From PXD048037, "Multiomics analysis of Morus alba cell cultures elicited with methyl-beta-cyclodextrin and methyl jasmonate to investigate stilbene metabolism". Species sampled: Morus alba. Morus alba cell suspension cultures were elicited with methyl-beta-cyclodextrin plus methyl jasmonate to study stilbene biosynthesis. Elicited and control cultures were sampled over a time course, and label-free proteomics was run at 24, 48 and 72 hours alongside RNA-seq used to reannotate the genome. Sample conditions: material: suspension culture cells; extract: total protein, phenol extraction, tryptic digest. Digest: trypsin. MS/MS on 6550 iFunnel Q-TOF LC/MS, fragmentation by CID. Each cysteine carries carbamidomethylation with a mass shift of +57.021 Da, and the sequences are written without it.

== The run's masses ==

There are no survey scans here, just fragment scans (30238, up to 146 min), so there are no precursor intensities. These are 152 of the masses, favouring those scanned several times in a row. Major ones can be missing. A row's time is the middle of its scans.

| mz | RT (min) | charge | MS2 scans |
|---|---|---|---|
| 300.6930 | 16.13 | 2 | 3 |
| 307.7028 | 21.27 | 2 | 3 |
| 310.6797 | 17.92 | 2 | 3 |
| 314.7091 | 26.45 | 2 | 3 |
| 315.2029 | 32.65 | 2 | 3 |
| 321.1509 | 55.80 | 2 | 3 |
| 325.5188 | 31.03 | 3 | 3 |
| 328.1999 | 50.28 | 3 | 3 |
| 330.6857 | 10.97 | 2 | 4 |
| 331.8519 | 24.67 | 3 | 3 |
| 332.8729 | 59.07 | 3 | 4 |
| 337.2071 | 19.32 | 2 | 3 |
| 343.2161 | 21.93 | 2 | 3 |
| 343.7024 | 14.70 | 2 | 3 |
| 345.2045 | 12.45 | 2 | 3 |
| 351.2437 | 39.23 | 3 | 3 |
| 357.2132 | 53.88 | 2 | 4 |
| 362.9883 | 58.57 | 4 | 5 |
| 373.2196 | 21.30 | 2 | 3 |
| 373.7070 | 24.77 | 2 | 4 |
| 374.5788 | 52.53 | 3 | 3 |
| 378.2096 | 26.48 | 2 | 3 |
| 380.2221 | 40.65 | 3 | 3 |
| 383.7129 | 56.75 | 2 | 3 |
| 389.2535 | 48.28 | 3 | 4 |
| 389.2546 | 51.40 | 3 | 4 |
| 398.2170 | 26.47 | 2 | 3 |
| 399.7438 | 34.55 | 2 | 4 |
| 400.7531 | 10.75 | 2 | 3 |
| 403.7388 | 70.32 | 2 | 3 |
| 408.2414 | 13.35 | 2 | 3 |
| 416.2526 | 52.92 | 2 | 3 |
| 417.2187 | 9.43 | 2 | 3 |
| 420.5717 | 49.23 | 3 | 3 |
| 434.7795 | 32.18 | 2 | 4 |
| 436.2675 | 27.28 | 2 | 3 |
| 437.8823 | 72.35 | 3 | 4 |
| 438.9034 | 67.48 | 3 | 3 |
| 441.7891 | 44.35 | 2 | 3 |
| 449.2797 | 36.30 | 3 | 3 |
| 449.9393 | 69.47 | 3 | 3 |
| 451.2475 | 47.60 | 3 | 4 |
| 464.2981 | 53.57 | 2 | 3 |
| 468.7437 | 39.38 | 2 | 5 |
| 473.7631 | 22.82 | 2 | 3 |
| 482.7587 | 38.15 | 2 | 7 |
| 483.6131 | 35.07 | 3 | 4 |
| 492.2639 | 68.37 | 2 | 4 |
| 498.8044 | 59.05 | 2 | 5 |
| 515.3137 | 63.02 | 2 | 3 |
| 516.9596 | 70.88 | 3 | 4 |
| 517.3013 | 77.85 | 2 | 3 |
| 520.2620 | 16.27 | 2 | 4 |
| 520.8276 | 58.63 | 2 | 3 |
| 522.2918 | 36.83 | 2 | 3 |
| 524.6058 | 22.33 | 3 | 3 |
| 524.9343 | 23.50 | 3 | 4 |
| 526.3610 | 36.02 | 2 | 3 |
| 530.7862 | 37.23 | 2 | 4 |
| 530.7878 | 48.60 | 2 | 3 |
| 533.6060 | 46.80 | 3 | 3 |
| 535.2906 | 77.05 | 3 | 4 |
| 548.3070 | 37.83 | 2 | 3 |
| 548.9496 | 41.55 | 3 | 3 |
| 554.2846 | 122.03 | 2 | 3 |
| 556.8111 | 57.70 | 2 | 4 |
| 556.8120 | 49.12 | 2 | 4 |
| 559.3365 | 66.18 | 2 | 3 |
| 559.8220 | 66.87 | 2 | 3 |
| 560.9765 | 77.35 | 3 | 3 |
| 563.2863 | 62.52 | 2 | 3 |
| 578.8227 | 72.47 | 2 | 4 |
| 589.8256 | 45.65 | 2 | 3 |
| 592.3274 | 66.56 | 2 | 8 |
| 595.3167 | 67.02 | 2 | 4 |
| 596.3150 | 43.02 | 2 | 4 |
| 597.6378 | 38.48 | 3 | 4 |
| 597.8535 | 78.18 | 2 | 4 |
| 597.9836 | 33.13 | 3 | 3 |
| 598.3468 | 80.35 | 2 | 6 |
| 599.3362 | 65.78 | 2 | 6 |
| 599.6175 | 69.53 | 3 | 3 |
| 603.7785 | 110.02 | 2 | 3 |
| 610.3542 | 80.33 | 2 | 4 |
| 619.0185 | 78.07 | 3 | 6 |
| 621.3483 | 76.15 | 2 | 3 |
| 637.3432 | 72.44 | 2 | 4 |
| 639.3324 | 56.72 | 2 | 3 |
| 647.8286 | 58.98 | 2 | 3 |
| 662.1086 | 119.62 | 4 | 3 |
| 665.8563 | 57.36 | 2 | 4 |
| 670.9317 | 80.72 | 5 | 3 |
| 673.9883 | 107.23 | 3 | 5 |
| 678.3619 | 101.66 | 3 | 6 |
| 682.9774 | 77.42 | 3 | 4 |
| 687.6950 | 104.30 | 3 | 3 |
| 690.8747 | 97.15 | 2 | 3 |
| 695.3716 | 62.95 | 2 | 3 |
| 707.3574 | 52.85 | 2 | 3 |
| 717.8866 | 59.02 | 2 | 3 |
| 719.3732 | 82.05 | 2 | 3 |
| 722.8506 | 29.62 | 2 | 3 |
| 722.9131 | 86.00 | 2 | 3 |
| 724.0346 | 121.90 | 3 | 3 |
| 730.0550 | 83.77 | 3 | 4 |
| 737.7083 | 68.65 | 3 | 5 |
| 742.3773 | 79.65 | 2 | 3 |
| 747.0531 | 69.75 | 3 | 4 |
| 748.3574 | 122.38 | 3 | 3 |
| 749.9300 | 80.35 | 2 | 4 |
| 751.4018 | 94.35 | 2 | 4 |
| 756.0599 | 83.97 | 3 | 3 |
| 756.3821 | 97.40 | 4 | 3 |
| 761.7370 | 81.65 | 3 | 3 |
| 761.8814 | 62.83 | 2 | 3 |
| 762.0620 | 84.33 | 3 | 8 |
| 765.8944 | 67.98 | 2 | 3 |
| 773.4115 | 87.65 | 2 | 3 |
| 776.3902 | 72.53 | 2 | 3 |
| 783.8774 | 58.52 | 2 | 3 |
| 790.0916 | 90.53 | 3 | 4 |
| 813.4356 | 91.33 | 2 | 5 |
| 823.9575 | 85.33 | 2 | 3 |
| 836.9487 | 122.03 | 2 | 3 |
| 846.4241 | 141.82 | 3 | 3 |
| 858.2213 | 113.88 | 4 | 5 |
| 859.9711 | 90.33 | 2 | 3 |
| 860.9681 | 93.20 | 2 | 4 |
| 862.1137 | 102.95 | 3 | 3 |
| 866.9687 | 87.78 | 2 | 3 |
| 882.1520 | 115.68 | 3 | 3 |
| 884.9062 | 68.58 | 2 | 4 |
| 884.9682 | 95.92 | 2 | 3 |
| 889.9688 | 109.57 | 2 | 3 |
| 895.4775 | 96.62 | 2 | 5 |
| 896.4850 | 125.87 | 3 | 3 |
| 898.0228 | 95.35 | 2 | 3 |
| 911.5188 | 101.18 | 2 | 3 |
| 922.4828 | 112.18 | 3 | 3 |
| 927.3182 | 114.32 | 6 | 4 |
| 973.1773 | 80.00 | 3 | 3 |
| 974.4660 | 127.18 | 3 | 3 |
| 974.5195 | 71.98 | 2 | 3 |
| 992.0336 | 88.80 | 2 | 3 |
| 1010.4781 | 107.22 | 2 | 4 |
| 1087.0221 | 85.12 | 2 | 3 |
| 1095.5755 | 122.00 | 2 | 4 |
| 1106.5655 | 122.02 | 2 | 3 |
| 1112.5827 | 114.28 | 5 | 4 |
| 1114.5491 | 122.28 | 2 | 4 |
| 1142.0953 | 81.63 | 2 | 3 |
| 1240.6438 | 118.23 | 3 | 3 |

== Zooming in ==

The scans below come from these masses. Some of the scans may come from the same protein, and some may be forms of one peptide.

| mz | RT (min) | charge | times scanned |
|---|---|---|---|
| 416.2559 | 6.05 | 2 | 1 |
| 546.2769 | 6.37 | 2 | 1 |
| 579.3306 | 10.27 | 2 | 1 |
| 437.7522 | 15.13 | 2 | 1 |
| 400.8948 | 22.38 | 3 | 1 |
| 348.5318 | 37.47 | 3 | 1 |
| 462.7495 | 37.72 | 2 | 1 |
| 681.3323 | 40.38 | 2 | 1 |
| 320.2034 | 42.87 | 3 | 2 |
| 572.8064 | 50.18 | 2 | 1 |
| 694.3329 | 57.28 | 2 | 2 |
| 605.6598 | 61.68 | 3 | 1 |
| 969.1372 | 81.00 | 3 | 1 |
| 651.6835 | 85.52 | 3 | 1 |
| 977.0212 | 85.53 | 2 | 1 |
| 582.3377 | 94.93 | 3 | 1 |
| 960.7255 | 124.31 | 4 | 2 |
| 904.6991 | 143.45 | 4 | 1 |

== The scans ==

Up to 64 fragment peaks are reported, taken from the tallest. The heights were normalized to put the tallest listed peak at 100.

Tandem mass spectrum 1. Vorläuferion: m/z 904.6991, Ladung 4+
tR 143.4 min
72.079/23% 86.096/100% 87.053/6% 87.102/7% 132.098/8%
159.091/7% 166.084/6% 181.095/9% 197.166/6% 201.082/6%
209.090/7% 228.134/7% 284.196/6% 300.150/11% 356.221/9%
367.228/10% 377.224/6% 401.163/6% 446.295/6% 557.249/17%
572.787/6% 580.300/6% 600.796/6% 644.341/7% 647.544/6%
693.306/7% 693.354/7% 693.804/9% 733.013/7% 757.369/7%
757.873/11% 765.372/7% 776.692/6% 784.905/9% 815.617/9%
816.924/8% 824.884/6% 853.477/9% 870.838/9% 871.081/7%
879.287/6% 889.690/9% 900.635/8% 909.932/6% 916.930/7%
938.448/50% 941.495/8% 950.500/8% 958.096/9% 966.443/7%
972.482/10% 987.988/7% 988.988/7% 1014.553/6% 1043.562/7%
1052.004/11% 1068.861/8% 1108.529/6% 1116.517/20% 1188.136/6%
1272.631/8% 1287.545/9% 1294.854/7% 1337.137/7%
Putative peptide: AADEAVK(+43.01)MILDAIEQVGGIYVVTADHGNAEDMVK
How sure: 40%
Protein: 2,3-bisphosphoglycerate-independent phosphoglycerate mutase (L484_022764, W9SCE4, Morus notabilis), if the peptide is right
Fragment matches: {"72.079": "imm. V", "86.096": "imm. L/I", "228.134": "int(QV)", "377.224": "y3", "557.249": "b6", "600.796": "b11^2", "693.804": "y13^2", "757.369": "b14^2", "757.873": "b14^2 iso1", "824.884": "y15^2", "909.932": "y17^2", "938.448": "y18^2", "972.482": "b9", "987.988": "y19^2", "1052.004": "y20^2", "1116.517": "y21^2", "1287.545": "y12"}

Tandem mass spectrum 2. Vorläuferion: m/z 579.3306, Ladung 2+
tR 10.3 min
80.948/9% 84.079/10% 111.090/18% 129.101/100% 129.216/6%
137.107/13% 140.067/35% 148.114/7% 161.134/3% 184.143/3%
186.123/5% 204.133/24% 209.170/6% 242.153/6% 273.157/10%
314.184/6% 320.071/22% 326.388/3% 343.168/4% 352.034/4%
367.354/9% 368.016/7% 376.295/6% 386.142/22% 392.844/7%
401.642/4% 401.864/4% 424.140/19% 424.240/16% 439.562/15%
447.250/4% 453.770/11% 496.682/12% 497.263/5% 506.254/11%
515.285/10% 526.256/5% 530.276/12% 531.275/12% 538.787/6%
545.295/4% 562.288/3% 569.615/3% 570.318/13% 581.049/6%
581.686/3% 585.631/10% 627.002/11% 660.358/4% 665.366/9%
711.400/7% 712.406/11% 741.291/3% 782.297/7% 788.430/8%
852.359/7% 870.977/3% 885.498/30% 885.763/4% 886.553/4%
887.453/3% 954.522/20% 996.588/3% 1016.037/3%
Putative peptide: SGKPLLDKDGK
How sure: 95%
Protein: 2,3-bisphosphoglycerate-independent phosphoglycerate mutase (L484_022764, W9SCE4, Morus notabilis)
Fragment matches: {"84.079": "imm. K-NH3", "129.101": "y1-H2O", "186.123": "y2-H2O", "204.133": "y2", "242.153": "b5^2", "273.157": "b3", "447.250": "y4", "497.263": "b10-H2O^2", "562.288": "y5", "570.318": "parent-H2O^2", "711.400": "b7", "885.498": "y8", "954.522": "b9", "996.588": "y9-NH3"}

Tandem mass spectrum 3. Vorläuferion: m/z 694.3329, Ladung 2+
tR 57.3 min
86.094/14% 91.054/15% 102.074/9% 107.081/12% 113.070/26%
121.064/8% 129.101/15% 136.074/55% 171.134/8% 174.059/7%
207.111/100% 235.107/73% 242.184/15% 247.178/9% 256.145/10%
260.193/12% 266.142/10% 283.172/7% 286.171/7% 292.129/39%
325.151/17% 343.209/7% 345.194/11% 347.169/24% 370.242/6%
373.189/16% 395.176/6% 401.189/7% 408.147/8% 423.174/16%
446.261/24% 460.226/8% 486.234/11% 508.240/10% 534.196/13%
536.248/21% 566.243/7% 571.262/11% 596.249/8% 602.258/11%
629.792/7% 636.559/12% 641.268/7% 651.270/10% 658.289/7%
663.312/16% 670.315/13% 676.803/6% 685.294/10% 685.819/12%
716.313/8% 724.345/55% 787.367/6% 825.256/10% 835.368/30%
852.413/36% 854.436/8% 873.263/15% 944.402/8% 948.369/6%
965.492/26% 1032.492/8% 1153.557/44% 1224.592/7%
Putative peptide: YAGMLQYDGELK
How sure: 99%
Protein: 2,3-bisphosphoglycerate-independent phosphoglycerate mutase (L484_022764, W9SCE4, Morus notabilis)
Fragment matches: {"86.094": "imm. L/I", "129.101": "y1-H2O", "136.074": "imm. Y", "207.111": "a2", "235.107": "b2", "242.184": "y2-H2O", "260.193": "y2", "292.129": "b3", "373.189": "int(MLQ)", "395.176": "a4", "423.174": "b4", "446.261": "y4", "536.248": "b5", "685.819": "parent-NH3^2", "724.345": "y6", "835.368": "y7-NH3", "852.413": "y7", "965.492": "y8", "1153.557": "y10", "1224.592": "y11"}

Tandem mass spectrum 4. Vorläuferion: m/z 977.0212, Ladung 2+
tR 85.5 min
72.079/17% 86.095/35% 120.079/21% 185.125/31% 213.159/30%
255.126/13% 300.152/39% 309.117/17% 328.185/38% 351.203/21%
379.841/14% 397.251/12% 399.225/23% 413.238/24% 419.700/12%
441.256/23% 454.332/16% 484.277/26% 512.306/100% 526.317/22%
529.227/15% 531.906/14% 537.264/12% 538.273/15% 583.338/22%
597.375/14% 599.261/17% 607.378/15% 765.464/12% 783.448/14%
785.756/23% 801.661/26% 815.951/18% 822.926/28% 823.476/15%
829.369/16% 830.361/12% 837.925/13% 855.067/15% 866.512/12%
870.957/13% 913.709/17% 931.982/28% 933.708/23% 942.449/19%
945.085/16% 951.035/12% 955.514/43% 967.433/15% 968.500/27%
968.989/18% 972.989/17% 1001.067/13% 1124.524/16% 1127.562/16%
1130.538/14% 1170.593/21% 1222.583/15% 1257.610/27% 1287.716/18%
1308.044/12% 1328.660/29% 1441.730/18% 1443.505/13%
Putative peptide: LVDLALASGK(+43.01)IYEGEGFK
How sure: 90%
Protein: 2,3-bisphosphoglycerate-independent phosphoglycerate mutase (L484_022764, W9SCE4, Morus notabilis)
Fragment matches: {"72.079": "imm. V", "86.095": "imm. L/I", "120.079": "imm. F", "213.159": "b2", "300.152": "int(DLA)", "328.185": "b3", "351.203": "y3", "399.225": "int(VDLA)", "413.238": "int(DLAL)", "512.306": "b5", "537.264": "y5", "607.378": "b6-H2O", "765.464": "b8-H2O", "783.448": "b8", "829.369": "y7", "870.957": "y16^2", "942.449": "y8", "968.500": "parent-NH3^2", "1170.593": "y10", "1257.610": "y11", "1287.716": "b12", "1328.660": "y12", "1441.730": "y13"}

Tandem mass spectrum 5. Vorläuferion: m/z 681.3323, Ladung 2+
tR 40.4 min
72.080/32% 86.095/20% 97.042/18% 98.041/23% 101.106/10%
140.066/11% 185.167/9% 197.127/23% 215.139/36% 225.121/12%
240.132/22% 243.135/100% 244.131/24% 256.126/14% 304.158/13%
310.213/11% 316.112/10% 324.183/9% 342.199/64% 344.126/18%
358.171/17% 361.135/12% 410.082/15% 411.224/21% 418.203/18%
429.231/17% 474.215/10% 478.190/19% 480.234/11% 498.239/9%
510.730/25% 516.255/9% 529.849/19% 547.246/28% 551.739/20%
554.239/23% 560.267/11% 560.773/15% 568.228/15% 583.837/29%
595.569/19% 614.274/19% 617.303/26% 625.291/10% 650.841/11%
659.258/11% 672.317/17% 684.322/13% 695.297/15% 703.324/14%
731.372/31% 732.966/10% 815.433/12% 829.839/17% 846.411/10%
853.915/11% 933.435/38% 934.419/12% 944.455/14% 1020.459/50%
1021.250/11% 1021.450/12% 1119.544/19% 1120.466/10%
Putative peptide: ELVSSDALENER
How sure: 99%
Protein: Elongation factor Ts, mitochondrial (EFTS, W9S906, Morus notabilis)
Fragment matches: {"72.080": "imm. V", "86.095": "imm. L/I", "215.139": "a2", "225.121": "b2-H2O", "243.135": "b2", "304.158": "y2", "342.199": "b3", "361.135": "int(SSDA)", "411.224": "b4-H2O", "418.203": "y3", "429.231": "b4", "510.730": "y9^2", "547.246": "y4", "560.267": "y10^2", "560.773": "y10^2 iso1", "672.317": "parent-H2O^2", "684.322": "b7-H2O", "731.372": "y6", "846.411": "y7", "933.435": "y8", "944.455": "b9", "1020.459": "y9", "1119.544": "y10"}

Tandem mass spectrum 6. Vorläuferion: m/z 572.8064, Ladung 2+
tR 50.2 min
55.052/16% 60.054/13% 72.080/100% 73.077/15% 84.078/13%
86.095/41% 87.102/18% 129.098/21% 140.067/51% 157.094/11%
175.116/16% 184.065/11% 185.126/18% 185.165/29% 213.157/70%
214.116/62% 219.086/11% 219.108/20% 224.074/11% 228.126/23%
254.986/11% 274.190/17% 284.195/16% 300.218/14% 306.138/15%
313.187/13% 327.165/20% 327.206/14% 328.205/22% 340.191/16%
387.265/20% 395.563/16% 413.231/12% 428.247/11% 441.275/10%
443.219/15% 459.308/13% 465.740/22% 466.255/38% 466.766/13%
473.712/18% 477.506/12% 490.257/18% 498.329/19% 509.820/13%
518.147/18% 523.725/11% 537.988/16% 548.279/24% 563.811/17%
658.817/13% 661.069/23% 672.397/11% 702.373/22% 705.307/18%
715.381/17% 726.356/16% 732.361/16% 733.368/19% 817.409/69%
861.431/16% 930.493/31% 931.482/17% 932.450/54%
Putative peptide: IVAELESPMR
How sure: 65%
Could also be: GGVIDEDALVR as its M+1 isotope [15%]
Protein: p21-activated protein kinase-interacting protein 1-like protein (L484_005902, W9QJ71, Morus notabilis), if the peptide is right
Fragment matches for the first candidate: {"72.080": "imm. V", "86.095": "imm. L/I", "175.116": "y1", "185.165": "a2", "213.157": "b2", "284.195": "b3", "413.231": "b4", "563.811": "parent-H2O^2", "732.361": "y6", "861.431": "y7", "932.450": "y8"}

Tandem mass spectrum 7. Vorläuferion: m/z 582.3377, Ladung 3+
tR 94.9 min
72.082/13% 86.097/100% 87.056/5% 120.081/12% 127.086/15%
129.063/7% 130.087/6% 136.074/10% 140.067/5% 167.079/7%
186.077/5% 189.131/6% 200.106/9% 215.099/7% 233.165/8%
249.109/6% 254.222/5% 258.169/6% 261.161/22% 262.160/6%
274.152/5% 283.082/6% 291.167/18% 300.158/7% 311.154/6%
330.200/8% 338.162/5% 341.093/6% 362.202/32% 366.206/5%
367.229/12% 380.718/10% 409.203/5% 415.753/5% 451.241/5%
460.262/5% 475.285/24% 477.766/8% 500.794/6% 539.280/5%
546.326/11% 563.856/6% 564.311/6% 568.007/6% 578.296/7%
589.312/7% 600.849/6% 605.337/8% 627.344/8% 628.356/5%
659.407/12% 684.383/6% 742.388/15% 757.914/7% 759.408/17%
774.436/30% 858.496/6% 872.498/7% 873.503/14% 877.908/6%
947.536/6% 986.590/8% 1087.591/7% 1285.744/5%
Putative peptide: IFAQGAK(+43.01)LVDLALASGK
How sure: 90%
Protein: 2,3-bisphosphoglycerate-independent phosphoglycerate mutase (L484_022764, W9SCE4, Morus notabilis)
Fragment matches: {"72.082": "imm. V", "86.097": "imm. L/I", "120.081": "imm. F", "130.087": "y1-NH3", "233.165": "a2", "261.161": "b2", "291.167": "y3", "362.202": "y4", "460.262": "b4", "475.285": "y5", "477.766": "b9-NH3^2", "546.326": "y6", "627.344": "b12-NH3^2", "659.407": "y7", "742.388": "b7-NH3", "759.408": "b7", "774.436": "y8", "872.498": "b8", "873.503": "y9", "986.590": "y10", "1285.744": "y13"}

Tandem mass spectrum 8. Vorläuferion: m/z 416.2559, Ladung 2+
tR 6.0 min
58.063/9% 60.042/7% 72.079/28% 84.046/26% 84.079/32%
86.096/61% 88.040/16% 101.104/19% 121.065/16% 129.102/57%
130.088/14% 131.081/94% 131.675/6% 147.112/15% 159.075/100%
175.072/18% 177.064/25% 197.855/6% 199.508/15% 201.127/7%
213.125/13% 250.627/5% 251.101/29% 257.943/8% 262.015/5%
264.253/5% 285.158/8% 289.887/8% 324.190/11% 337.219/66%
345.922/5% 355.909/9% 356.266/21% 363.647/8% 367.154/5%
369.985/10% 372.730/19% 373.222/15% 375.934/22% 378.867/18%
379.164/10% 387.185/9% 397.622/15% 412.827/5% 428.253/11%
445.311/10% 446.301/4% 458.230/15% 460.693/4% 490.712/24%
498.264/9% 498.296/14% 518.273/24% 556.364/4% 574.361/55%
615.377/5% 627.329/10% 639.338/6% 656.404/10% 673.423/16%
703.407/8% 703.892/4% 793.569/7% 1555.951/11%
Putative peptide: SAVEAVKK
How sure: 90%
Protein: 2,3-bisphosphoglycerate-independent phosphoglycerate mutase (L484_022764, W9SCE4, Morus notabilis)
Fragment matches: {"72.079": "imm. V", "84.079": "imm. K-NH3", "129.102": "y1-H2O", "130.088": "y1-NH3", "131.081": "a2", "147.112": "y1", "159.075": "b2", "337.219": "y6^2", "356.266": "y3-H2O", "372.730": "y7^2", "387.185": "b4", "445.311": "y4", "458.230": "b5", "574.361": "y5", "656.404": "y6-NH3", "673.423": "y6"}

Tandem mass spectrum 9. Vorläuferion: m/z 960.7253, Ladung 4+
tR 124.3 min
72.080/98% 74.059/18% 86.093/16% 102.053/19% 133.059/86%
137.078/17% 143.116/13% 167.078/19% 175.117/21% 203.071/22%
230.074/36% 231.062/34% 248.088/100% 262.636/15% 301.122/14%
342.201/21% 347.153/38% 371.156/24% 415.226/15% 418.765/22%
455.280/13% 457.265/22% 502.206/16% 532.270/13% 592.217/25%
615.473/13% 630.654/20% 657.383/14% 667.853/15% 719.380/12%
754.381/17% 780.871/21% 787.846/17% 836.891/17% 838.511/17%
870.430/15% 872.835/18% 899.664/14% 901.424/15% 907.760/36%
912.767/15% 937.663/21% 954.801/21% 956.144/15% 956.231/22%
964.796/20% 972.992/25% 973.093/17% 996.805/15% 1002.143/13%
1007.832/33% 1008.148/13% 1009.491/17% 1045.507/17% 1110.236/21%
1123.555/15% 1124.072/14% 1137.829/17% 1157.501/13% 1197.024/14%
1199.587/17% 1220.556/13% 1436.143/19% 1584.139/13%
Putative peptide: SDVPQGGLANVAATVMNLHGLEAPSNYETTLIEVVDN as its M+1 isotope
How sure: 20%
Could also be: SDVPQGGLAN(+0.98)VAATVMNLHGLEAPSNYETTLIEVVDN [10%]; SDVPQGGLANVAATVMNLHGLEAPSN(+0.98)YETTLIEVVDN [10%]; SDVPQGGLANVAATVMN(+0.98)LHGLEAPSNYETTLIEVVDN [10%]
Protein: 2,3-bisphosphoglycerate-independent phosphoglycerate mutase (L484_022764, W9SCE4, Morus notabilis), if the peptide is right
Fragment matches for the first candidate: {"72.080": "imm. V", "74.059": "imm. T", "102.053": "imm. E", "133.059": "y1", "230.074": "y2-H2O", "231.062": "y2-NH3", "248.088": "y2", "342.201": "int(IEV)", "347.153": "y3", "455.280": "int(LIEV)", "457.265": "int(TLIE)", "1123.555": "b23^2"}

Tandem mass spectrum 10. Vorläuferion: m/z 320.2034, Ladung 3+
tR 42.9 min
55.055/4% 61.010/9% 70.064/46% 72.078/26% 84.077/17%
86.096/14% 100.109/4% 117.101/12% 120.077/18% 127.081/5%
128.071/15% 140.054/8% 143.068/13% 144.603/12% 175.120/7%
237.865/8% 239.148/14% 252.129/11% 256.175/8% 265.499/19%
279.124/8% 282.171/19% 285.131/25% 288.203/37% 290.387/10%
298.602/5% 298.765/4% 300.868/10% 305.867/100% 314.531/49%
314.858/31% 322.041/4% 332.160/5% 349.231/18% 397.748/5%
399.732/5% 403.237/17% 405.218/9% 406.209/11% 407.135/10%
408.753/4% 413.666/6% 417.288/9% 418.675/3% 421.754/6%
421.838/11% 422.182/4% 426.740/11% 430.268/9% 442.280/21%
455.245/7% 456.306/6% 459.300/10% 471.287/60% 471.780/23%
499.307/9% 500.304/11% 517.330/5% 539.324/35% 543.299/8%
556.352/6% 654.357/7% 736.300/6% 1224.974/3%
Putative peptide: VRFPK(+43.01)IR
How sure: 90%
Protein: 2,3-bisphosphoglycerate-independent phosphoglycerate mutase (L484_022764, W9SCE4, Morus notabilis)
Fragment matches: {"70.064": "imm. P", "72.078": "imm. V", "86.096": "imm. L/I", "120.077": "b2-NH3^2", "144.603": "y2^2", "175.120": "y1", "239.148": "b2-NH3", "256.175": "b2", "288.203": "y2", "314.531": "parent-NH3^3", "403.237": "b3", "421.754": "y6-NH3^2", "430.268": "y6^2", "442.280": "y3-NH3", "459.300": "y3", "500.304": "b4", "539.324": "y4-NH3", "556.352": "y4", "654.357": "b5-NH3"}

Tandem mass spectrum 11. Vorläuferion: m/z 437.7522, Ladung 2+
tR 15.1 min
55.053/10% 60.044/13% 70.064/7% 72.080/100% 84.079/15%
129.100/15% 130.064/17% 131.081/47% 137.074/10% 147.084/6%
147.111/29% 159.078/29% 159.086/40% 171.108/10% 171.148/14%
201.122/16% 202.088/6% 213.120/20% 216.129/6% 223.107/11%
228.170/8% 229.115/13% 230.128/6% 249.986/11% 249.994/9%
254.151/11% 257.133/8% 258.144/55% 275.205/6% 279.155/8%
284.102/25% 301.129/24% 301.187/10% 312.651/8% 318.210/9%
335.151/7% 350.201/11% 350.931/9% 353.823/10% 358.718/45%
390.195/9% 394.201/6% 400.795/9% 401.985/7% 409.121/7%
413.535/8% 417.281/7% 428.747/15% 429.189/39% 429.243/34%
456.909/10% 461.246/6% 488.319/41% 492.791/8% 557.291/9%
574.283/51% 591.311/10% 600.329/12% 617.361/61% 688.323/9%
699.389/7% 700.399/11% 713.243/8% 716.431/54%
Against scan 8, this peptide measures about 42.99 Da heavier. Shared peaks include scan 8's b2 and y1. Moved by the same mass, divided by the ion's charge: that scan's y5 to 617.361, y6 to 716.431, y6^2 to 358.718.
Putative peptide: SAVEAVK(+43.01)K
How sure: 90%
Protein: 2,3-bisphosphoglycerate-independent phosphoglycerate mutase (L484_022764, W9SCE4, Morus notabilis)
Fragment matches: {"60.044": "a1", "72.080": "imm. V", "129.100": "y1-H2O", "131.081": "a2", "147.111": "y1", "159.078": "b2", "258.144": "b3", "301.187": "y2-NH3", "318.210": "y2", "350.201": "y6-NH3^2", "358.718": "y6^2", "417.281": "y3", "428.747": "parent-H2O^2", "429.243": "parent-NH3^2", "488.319": "y4", "557.291": "b6", "600.329": "y5-NH3", "617.361": "y5", "716.431": "y6"}

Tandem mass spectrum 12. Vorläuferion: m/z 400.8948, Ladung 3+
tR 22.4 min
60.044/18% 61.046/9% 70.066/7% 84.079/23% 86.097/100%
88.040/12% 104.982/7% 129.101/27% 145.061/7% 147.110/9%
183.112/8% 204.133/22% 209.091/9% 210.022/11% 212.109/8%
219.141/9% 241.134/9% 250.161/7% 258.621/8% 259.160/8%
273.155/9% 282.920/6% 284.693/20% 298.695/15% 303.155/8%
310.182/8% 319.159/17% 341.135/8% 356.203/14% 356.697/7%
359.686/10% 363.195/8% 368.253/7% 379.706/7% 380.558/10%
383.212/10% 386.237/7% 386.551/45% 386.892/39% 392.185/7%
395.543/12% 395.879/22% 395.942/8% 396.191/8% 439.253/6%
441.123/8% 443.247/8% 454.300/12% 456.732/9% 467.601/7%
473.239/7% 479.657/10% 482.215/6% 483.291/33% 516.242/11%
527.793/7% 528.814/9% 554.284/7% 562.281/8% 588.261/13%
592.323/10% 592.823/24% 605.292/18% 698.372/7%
Compared with scan 2, the neutral mass is about 43.02 Da heavier. Shared peaks include scan 2's b3 and y2. Moved by the same mass: scan 2's y5 to 605.292.
Putative peptide: SGKPLLDK(+43.01)DGK
How sure: 90%
Protein: 2,3-bisphosphoglycerate-independent phosphoglycerate mutase (L484_022764, W9SCE4, Morus notabilis)
Fragment matches: {"60.044": "a1", "70.066": "imm. P", "86.097": "imm. L/I", "88.040": "imm. D", "129.101": "y1-H2O", "145.061": "b2", "147.110": "y1", "204.133": "y2", "273.155": "b3", "298.695": "b6^2", "319.159": "y3", "356.203": "b7^2", "359.686": "y6^2", "439.253": "int(PLLD)", "473.239": "y4-NH3", "483.291": "b5", "528.814": "y9^2", "588.261": "y5-NH3", "605.292": "y5"}

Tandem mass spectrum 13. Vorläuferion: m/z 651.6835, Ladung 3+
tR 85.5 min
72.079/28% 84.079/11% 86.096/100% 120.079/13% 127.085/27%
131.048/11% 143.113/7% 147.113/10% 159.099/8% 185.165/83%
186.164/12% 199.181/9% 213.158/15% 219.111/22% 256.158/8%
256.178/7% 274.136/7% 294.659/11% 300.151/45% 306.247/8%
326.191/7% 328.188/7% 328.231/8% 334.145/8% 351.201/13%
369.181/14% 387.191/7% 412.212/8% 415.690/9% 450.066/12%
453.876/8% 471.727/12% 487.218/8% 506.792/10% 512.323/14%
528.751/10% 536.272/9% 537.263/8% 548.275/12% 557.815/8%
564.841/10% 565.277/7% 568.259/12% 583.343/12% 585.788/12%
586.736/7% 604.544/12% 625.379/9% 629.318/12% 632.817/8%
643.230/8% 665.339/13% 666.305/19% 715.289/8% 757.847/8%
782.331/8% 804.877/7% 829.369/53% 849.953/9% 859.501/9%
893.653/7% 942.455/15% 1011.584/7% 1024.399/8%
Same neutral mass as scan 4, at another charge and at about the same time. Shared peaks include that scan's b2, b3, y3, y5, y7 and y8.
Putative peptide: LVDLALASGK(+43.01)IYEGEGFK
How sure: 90%
Protein: 2,3-bisphosphoglycerate-independent phosphoglycerate mutase (L484_022764, W9SCE4, Morus notabilis)
Fragment matches: {"72.079": "imm. V", "86.096": "imm. L/I", "120.079": "imm. F", "147.113": "y1", "185.165": "a2", "213.158": "b2", "328.188": "b3", "351.201": "y3", "471.727": "y8^2", "537.263": "y5", "548.275": "y9-H2O^2", "585.788": "y10^2", "629.318": "y11^2", "666.305": "y6", "829.369": "y7", "942.455": "y8", "1011.584": "b10"}

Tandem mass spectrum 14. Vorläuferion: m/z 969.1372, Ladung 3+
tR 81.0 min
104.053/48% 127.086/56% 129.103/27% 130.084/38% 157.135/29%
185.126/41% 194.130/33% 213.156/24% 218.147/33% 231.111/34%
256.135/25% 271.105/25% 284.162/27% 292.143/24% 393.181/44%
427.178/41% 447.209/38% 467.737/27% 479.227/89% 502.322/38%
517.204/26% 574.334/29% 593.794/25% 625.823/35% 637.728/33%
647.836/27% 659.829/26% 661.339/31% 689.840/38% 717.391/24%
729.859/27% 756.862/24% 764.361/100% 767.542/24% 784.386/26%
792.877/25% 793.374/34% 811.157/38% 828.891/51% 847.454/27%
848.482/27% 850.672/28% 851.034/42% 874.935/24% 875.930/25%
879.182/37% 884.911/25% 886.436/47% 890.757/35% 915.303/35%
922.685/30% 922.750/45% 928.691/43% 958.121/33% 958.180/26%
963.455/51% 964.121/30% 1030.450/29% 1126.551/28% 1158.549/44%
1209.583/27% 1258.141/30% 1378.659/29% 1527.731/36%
Putative peptide: K(+43.01)HTGPGILSMANAGPGTNGSQFFICTAK
How sure: 25%
Could also be: (+43.01)-KHTGPGILSMANAGPGTNGSQFFICTAK [5%]
Protein: Peptidyl-prolyl cis-trans isomerase (L484_024957, W9QSX5, Morus notabilis), if the peptide is right
Fragment matches for the first candidate: {"104.053": "imm. M", "129.103": "y1-H2O", "130.084": "y1-NH3", "218.147": "y2", "231.111": "y4-H2O^2", "292.143": "b2-NH3", "393.181": "b3-NH3", "479.227": "y4", "625.823": "b12^2", "661.339": "b13^2", "689.840": "b14^2", "729.859": "b15-NH3^2", "764.361": "y14^2", "792.877": "y15^2", "793.374": "y15^2 iso1", "886.436": "y7", "963.455": "parent-NH3^3", "1158.549": "y10", "1527.731": "y14"}

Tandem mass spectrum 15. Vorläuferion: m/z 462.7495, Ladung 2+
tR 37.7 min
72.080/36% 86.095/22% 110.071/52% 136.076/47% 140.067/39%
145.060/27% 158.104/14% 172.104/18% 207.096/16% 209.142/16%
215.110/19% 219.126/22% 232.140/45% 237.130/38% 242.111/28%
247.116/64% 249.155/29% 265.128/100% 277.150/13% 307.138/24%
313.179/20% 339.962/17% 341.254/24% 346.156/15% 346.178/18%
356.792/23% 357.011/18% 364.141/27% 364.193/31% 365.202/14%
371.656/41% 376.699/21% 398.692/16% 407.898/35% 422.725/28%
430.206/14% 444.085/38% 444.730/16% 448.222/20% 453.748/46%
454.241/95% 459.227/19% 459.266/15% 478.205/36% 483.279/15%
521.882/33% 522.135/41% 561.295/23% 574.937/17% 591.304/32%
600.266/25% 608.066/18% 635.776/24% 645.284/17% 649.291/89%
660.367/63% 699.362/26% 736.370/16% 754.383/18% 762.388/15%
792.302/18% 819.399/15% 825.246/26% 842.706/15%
Putative peptide: (+27.99)-VHVLTDGR
How sure: 85%
Protein: 2,3-bisphosphoglycerate-independent phosphoglycerate mutase (L484_022764, W9SCE4, Morus notabilis)
Fragment matches: {"72.080": "imm. V", "86.095": "imm. L/I", "110.071": "imm. H", "215.110": "y2-NH3", "232.140": "y2", "237.130": "a2", "247.116": "b2-H2O", "265.128": "b2", "364.193": "b3", "430.206": "y4-H2O", "448.222": "y4", "453.748": "parent-H2O^2", "454.241": "parent-NH3^2", "459.266": "b4-H2O", "561.295": "y5", "660.367": "y6"}

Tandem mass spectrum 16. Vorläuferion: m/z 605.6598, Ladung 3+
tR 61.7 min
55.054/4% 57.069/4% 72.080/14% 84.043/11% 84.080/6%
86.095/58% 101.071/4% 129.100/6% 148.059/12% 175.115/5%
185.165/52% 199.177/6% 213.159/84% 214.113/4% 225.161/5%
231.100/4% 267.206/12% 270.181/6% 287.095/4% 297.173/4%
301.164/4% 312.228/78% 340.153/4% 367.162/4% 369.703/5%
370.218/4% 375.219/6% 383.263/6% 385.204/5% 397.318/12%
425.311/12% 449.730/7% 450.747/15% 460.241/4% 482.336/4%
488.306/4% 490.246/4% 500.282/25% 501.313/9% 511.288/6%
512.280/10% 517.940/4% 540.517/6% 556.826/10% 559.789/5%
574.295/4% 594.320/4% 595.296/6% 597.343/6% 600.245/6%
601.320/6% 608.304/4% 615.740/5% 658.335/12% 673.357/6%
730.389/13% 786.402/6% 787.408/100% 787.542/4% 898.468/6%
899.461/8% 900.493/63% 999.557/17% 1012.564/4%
Putative peptide: EEVKPVFSLQGPEKVE
How sure: 90%
Protein: Band 7 domain-containing protein (L484_001583, W9QC73, Morus notabilis)
Fragment matches: {"72.080": "imm. V", "84.043": "imm. E-H2O", "84.080": "imm. K-NH3", "86.095": "imm. L/I", "101.071": "imm. Q", "148.059": "y1", "231.100": "a2", "301.164": "y5^2", "340.153": "b3-H2O", "375.219": "y3", "449.730": "b8-H2O^2", "601.320": "y5", "658.335": "y6", "786.402": "y7", "898.468": "b8-H2O", "899.461": "b8-NH3"}

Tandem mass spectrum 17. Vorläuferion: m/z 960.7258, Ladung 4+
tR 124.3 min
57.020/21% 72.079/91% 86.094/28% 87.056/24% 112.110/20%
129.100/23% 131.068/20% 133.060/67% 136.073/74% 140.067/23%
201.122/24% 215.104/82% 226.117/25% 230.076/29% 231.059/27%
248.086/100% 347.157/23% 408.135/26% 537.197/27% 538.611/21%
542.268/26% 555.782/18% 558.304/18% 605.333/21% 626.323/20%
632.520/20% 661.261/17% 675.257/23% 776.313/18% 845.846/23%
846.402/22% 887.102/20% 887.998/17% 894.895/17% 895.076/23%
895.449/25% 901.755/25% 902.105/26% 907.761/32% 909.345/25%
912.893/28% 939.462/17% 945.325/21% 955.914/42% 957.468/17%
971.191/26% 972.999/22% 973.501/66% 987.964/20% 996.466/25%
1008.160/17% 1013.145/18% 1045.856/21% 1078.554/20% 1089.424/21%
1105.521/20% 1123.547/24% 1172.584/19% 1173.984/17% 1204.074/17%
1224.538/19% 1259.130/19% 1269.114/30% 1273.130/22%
Putative peptide: SDVPQGGLANVAATVMNLHGLEAPSNYETTLIEVVDN as its M+1 isotope
How sure: 25%
Could also be: SDVPQGGLANVAATVMN(+0.98)LHGLEAPSNYETTLIEVVDN [10%]; SDVPQGGLANVAATVMNLHGLEAPSN(+0.98)YETTLIEVVDN [10%]
Protein: 2,3-bisphosphoglycerate-independent phosphoglycerate mutase (L484_022764, W9SCE4, Morus notabilis), if the peptide is right
Fragment matches for the first candidate: {"72.079": "imm. V", "86.094": "imm. L/I", "87.056": "imm. N", "133.060": "y1", "136.073": "imm. Y", "230.076": "y2-H2O", "231.059": "y2-NH3", "248.086": "y2", "347.157": "y3", "939.462": "b10", "1123.547": "b23^2"}

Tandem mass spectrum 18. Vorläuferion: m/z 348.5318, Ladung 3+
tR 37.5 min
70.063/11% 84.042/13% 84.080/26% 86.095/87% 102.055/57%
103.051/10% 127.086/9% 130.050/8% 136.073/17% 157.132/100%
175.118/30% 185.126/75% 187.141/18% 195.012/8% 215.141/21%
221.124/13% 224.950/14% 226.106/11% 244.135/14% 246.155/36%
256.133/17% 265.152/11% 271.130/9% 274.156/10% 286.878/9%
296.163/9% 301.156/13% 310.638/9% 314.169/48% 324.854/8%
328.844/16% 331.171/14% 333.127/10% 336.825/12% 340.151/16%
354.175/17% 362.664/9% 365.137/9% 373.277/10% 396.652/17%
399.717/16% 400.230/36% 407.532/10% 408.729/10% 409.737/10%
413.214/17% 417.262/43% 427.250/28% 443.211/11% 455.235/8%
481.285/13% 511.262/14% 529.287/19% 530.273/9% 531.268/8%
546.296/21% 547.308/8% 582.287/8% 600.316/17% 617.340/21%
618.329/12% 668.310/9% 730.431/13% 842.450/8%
Putative peptide: ALEIAEK(+43.01)AR
How sure: 90%
Protein: 2,3-bisphosphoglycerate-independent phosphoglycerate mutase (L484_022764, W9SCE4, Morus notabilis)
Fragment matches: {"86.095": "imm. L/I", "102.055": "imm. E", "157.132": "a2", "175.118": "y1", "185.126": "b2", "246.155": "y2", "296.163": "b3-H2O", "314.169": "b3", "324.854": "y8^3", "399.717": "b7^2", "400.230": "y3-NH3", "417.262": "y3", "427.250": "b4", "443.211": "int(EIAE)", "546.296": "y4", "600.316": "y5-NH3", "617.340": "y5", "730.431": "y6", "842.450": "y7-NH3"}

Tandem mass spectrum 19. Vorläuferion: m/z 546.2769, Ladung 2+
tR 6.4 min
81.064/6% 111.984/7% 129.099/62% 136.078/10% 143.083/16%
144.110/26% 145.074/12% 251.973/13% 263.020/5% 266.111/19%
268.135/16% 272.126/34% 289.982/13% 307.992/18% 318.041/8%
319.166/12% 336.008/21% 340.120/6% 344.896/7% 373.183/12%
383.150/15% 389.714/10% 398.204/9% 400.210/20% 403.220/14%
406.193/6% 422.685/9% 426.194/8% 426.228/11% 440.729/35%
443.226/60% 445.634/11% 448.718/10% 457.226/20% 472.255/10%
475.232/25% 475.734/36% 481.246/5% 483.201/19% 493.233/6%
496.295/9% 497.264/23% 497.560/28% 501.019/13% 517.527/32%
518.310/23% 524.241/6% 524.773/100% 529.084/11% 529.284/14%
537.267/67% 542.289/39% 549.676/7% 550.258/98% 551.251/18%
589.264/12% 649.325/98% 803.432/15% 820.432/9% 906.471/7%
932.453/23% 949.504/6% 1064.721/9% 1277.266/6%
Putative peptide: AAEK(+43.01)VGSSSGR
How sure: 90%
Protein: Peptidyl-prolyl cis-trans isomerase (L484_024957, W9QSX5, Morus notabilis)
Fragment matches: {"143.083": "b2", "272.126": "b3", "319.166": "y3", "426.194": "b4-NH3", "443.226": "b4", "475.232": "y9^2", "493.233": "y5", "537.267": "parent-H2O^2", "542.289": "b5", "550.258": "y6", "649.325": "y7", "820.432": "y8", "932.453": "y9-NH3"}

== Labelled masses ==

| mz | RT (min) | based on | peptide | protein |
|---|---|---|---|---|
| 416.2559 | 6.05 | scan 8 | SAVEAVKK | 2,3-bisphosphoglycerate-independent phosphoglycerate mutase (W9SCE4) |
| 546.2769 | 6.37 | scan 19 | AAEK(+43.01)VGSSSGR | Peptidyl-prolyl cis-trans isomerase (W9QSX5) |
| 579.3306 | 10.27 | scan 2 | SGKPLLDKDGK | 2,3-bisphosphoglycerate-independent phosphoglycerate mutase (W9SCE4) |
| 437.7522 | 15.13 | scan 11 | SAVEAVK(+43.01)K | 2,3-bisphosphoglycerate-independent phosphoglycerate mutase (W9SCE4) |
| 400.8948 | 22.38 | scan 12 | SGKPLLDK(+43.01)DGK | 2,3-bisphosphoglycerate-independent phosphoglycerate mutase (W9SCE4) |
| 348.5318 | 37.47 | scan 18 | ALEIAEK(+43.01)AR | 2,3-bisphosphoglycerate-independent phosphoglycerate mutase (W9SCE4) |
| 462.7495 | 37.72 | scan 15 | (+27.99)-VHVLTDGR | 2,3-bisphosphoglycerate-independent phosphoglycerate mutase (W9SCE4) |
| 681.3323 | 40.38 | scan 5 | ELVSSDALENER | EFTS |
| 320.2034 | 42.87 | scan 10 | VRFPK(+43.01)IR | 2,3-bisphosphoglycerate-independent phosphoglycerate mutase (W9SCE4) |
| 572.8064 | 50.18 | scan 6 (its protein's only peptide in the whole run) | IVAELESPMR (uncertain) | p21-activated protein kinase-interacting protein 1-like protein (W9QJ71), if the peptide is right (rests on one peptide) |
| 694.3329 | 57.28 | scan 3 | YAGMLQYDGELK | 2,3-bisphosphoglycerate-independent phosphoglycerate mutase (W9SCE4) |
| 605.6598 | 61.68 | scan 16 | EEVKPVFSLQGPEKVE | Band 7 domain-containing protein (W9QC73) |
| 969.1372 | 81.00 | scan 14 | K(+43.01)HTGPGILSMANAGPGTNGSQFFICTAK (only a guess) | Peptidyl-prolyl cis-trans isomerase (W9QSX5), if the peptide is right |
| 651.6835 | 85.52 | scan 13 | LVDLALASGK(+43.01)IYEGEGFK | 2,3-bisphosphoglycerate-independent phosphoglycerate mutase (W9SCE4) |
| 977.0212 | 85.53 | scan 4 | LVDLALASGK(+43.01)IYEGEGFK | 2,3-bisphosphoglycerate-independent phosphoglycerate mutase (W9SCE4) |
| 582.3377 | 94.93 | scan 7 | IFAQGAK(+43.01)LVDLALASGK | 2,3-bisphosphoglycerate-independent phosphoglycerate mutase (W9SCE4) |
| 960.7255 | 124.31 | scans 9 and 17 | SDVPQGGLANVAATVMNLHGLEAPSNYETTLIEVVDN as its M+1 isotope (only a guess) | 2,3-bisphosphoglycerate-independent phosphoglycerate mutase (W9SCE4), if the peptide is right |
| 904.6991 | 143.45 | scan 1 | AADEAVK(+43.01)MILDAIEQVGGIYVVTADHGNAEDMVK (only a guess) | 2,3-bisphosphoglycerate-independent phosphoglycerate mutase (W9SCE4), if the peptide is right |

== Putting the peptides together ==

- Scans 2, 3, 4, 7, 8, 10, 11, 12, 13, 15 and 18: 8 peptides of 2,3-bisphosphoglycerate-independent phosphoglycerate mutase (L484_022764, W9SCE4, Morus notabilis). These scans cover residues 93-117, 163-170, 239-246, 308-326, 403-411 and 484-494 of its 559 residues. Scans 1, 9 and 17 may belong here too.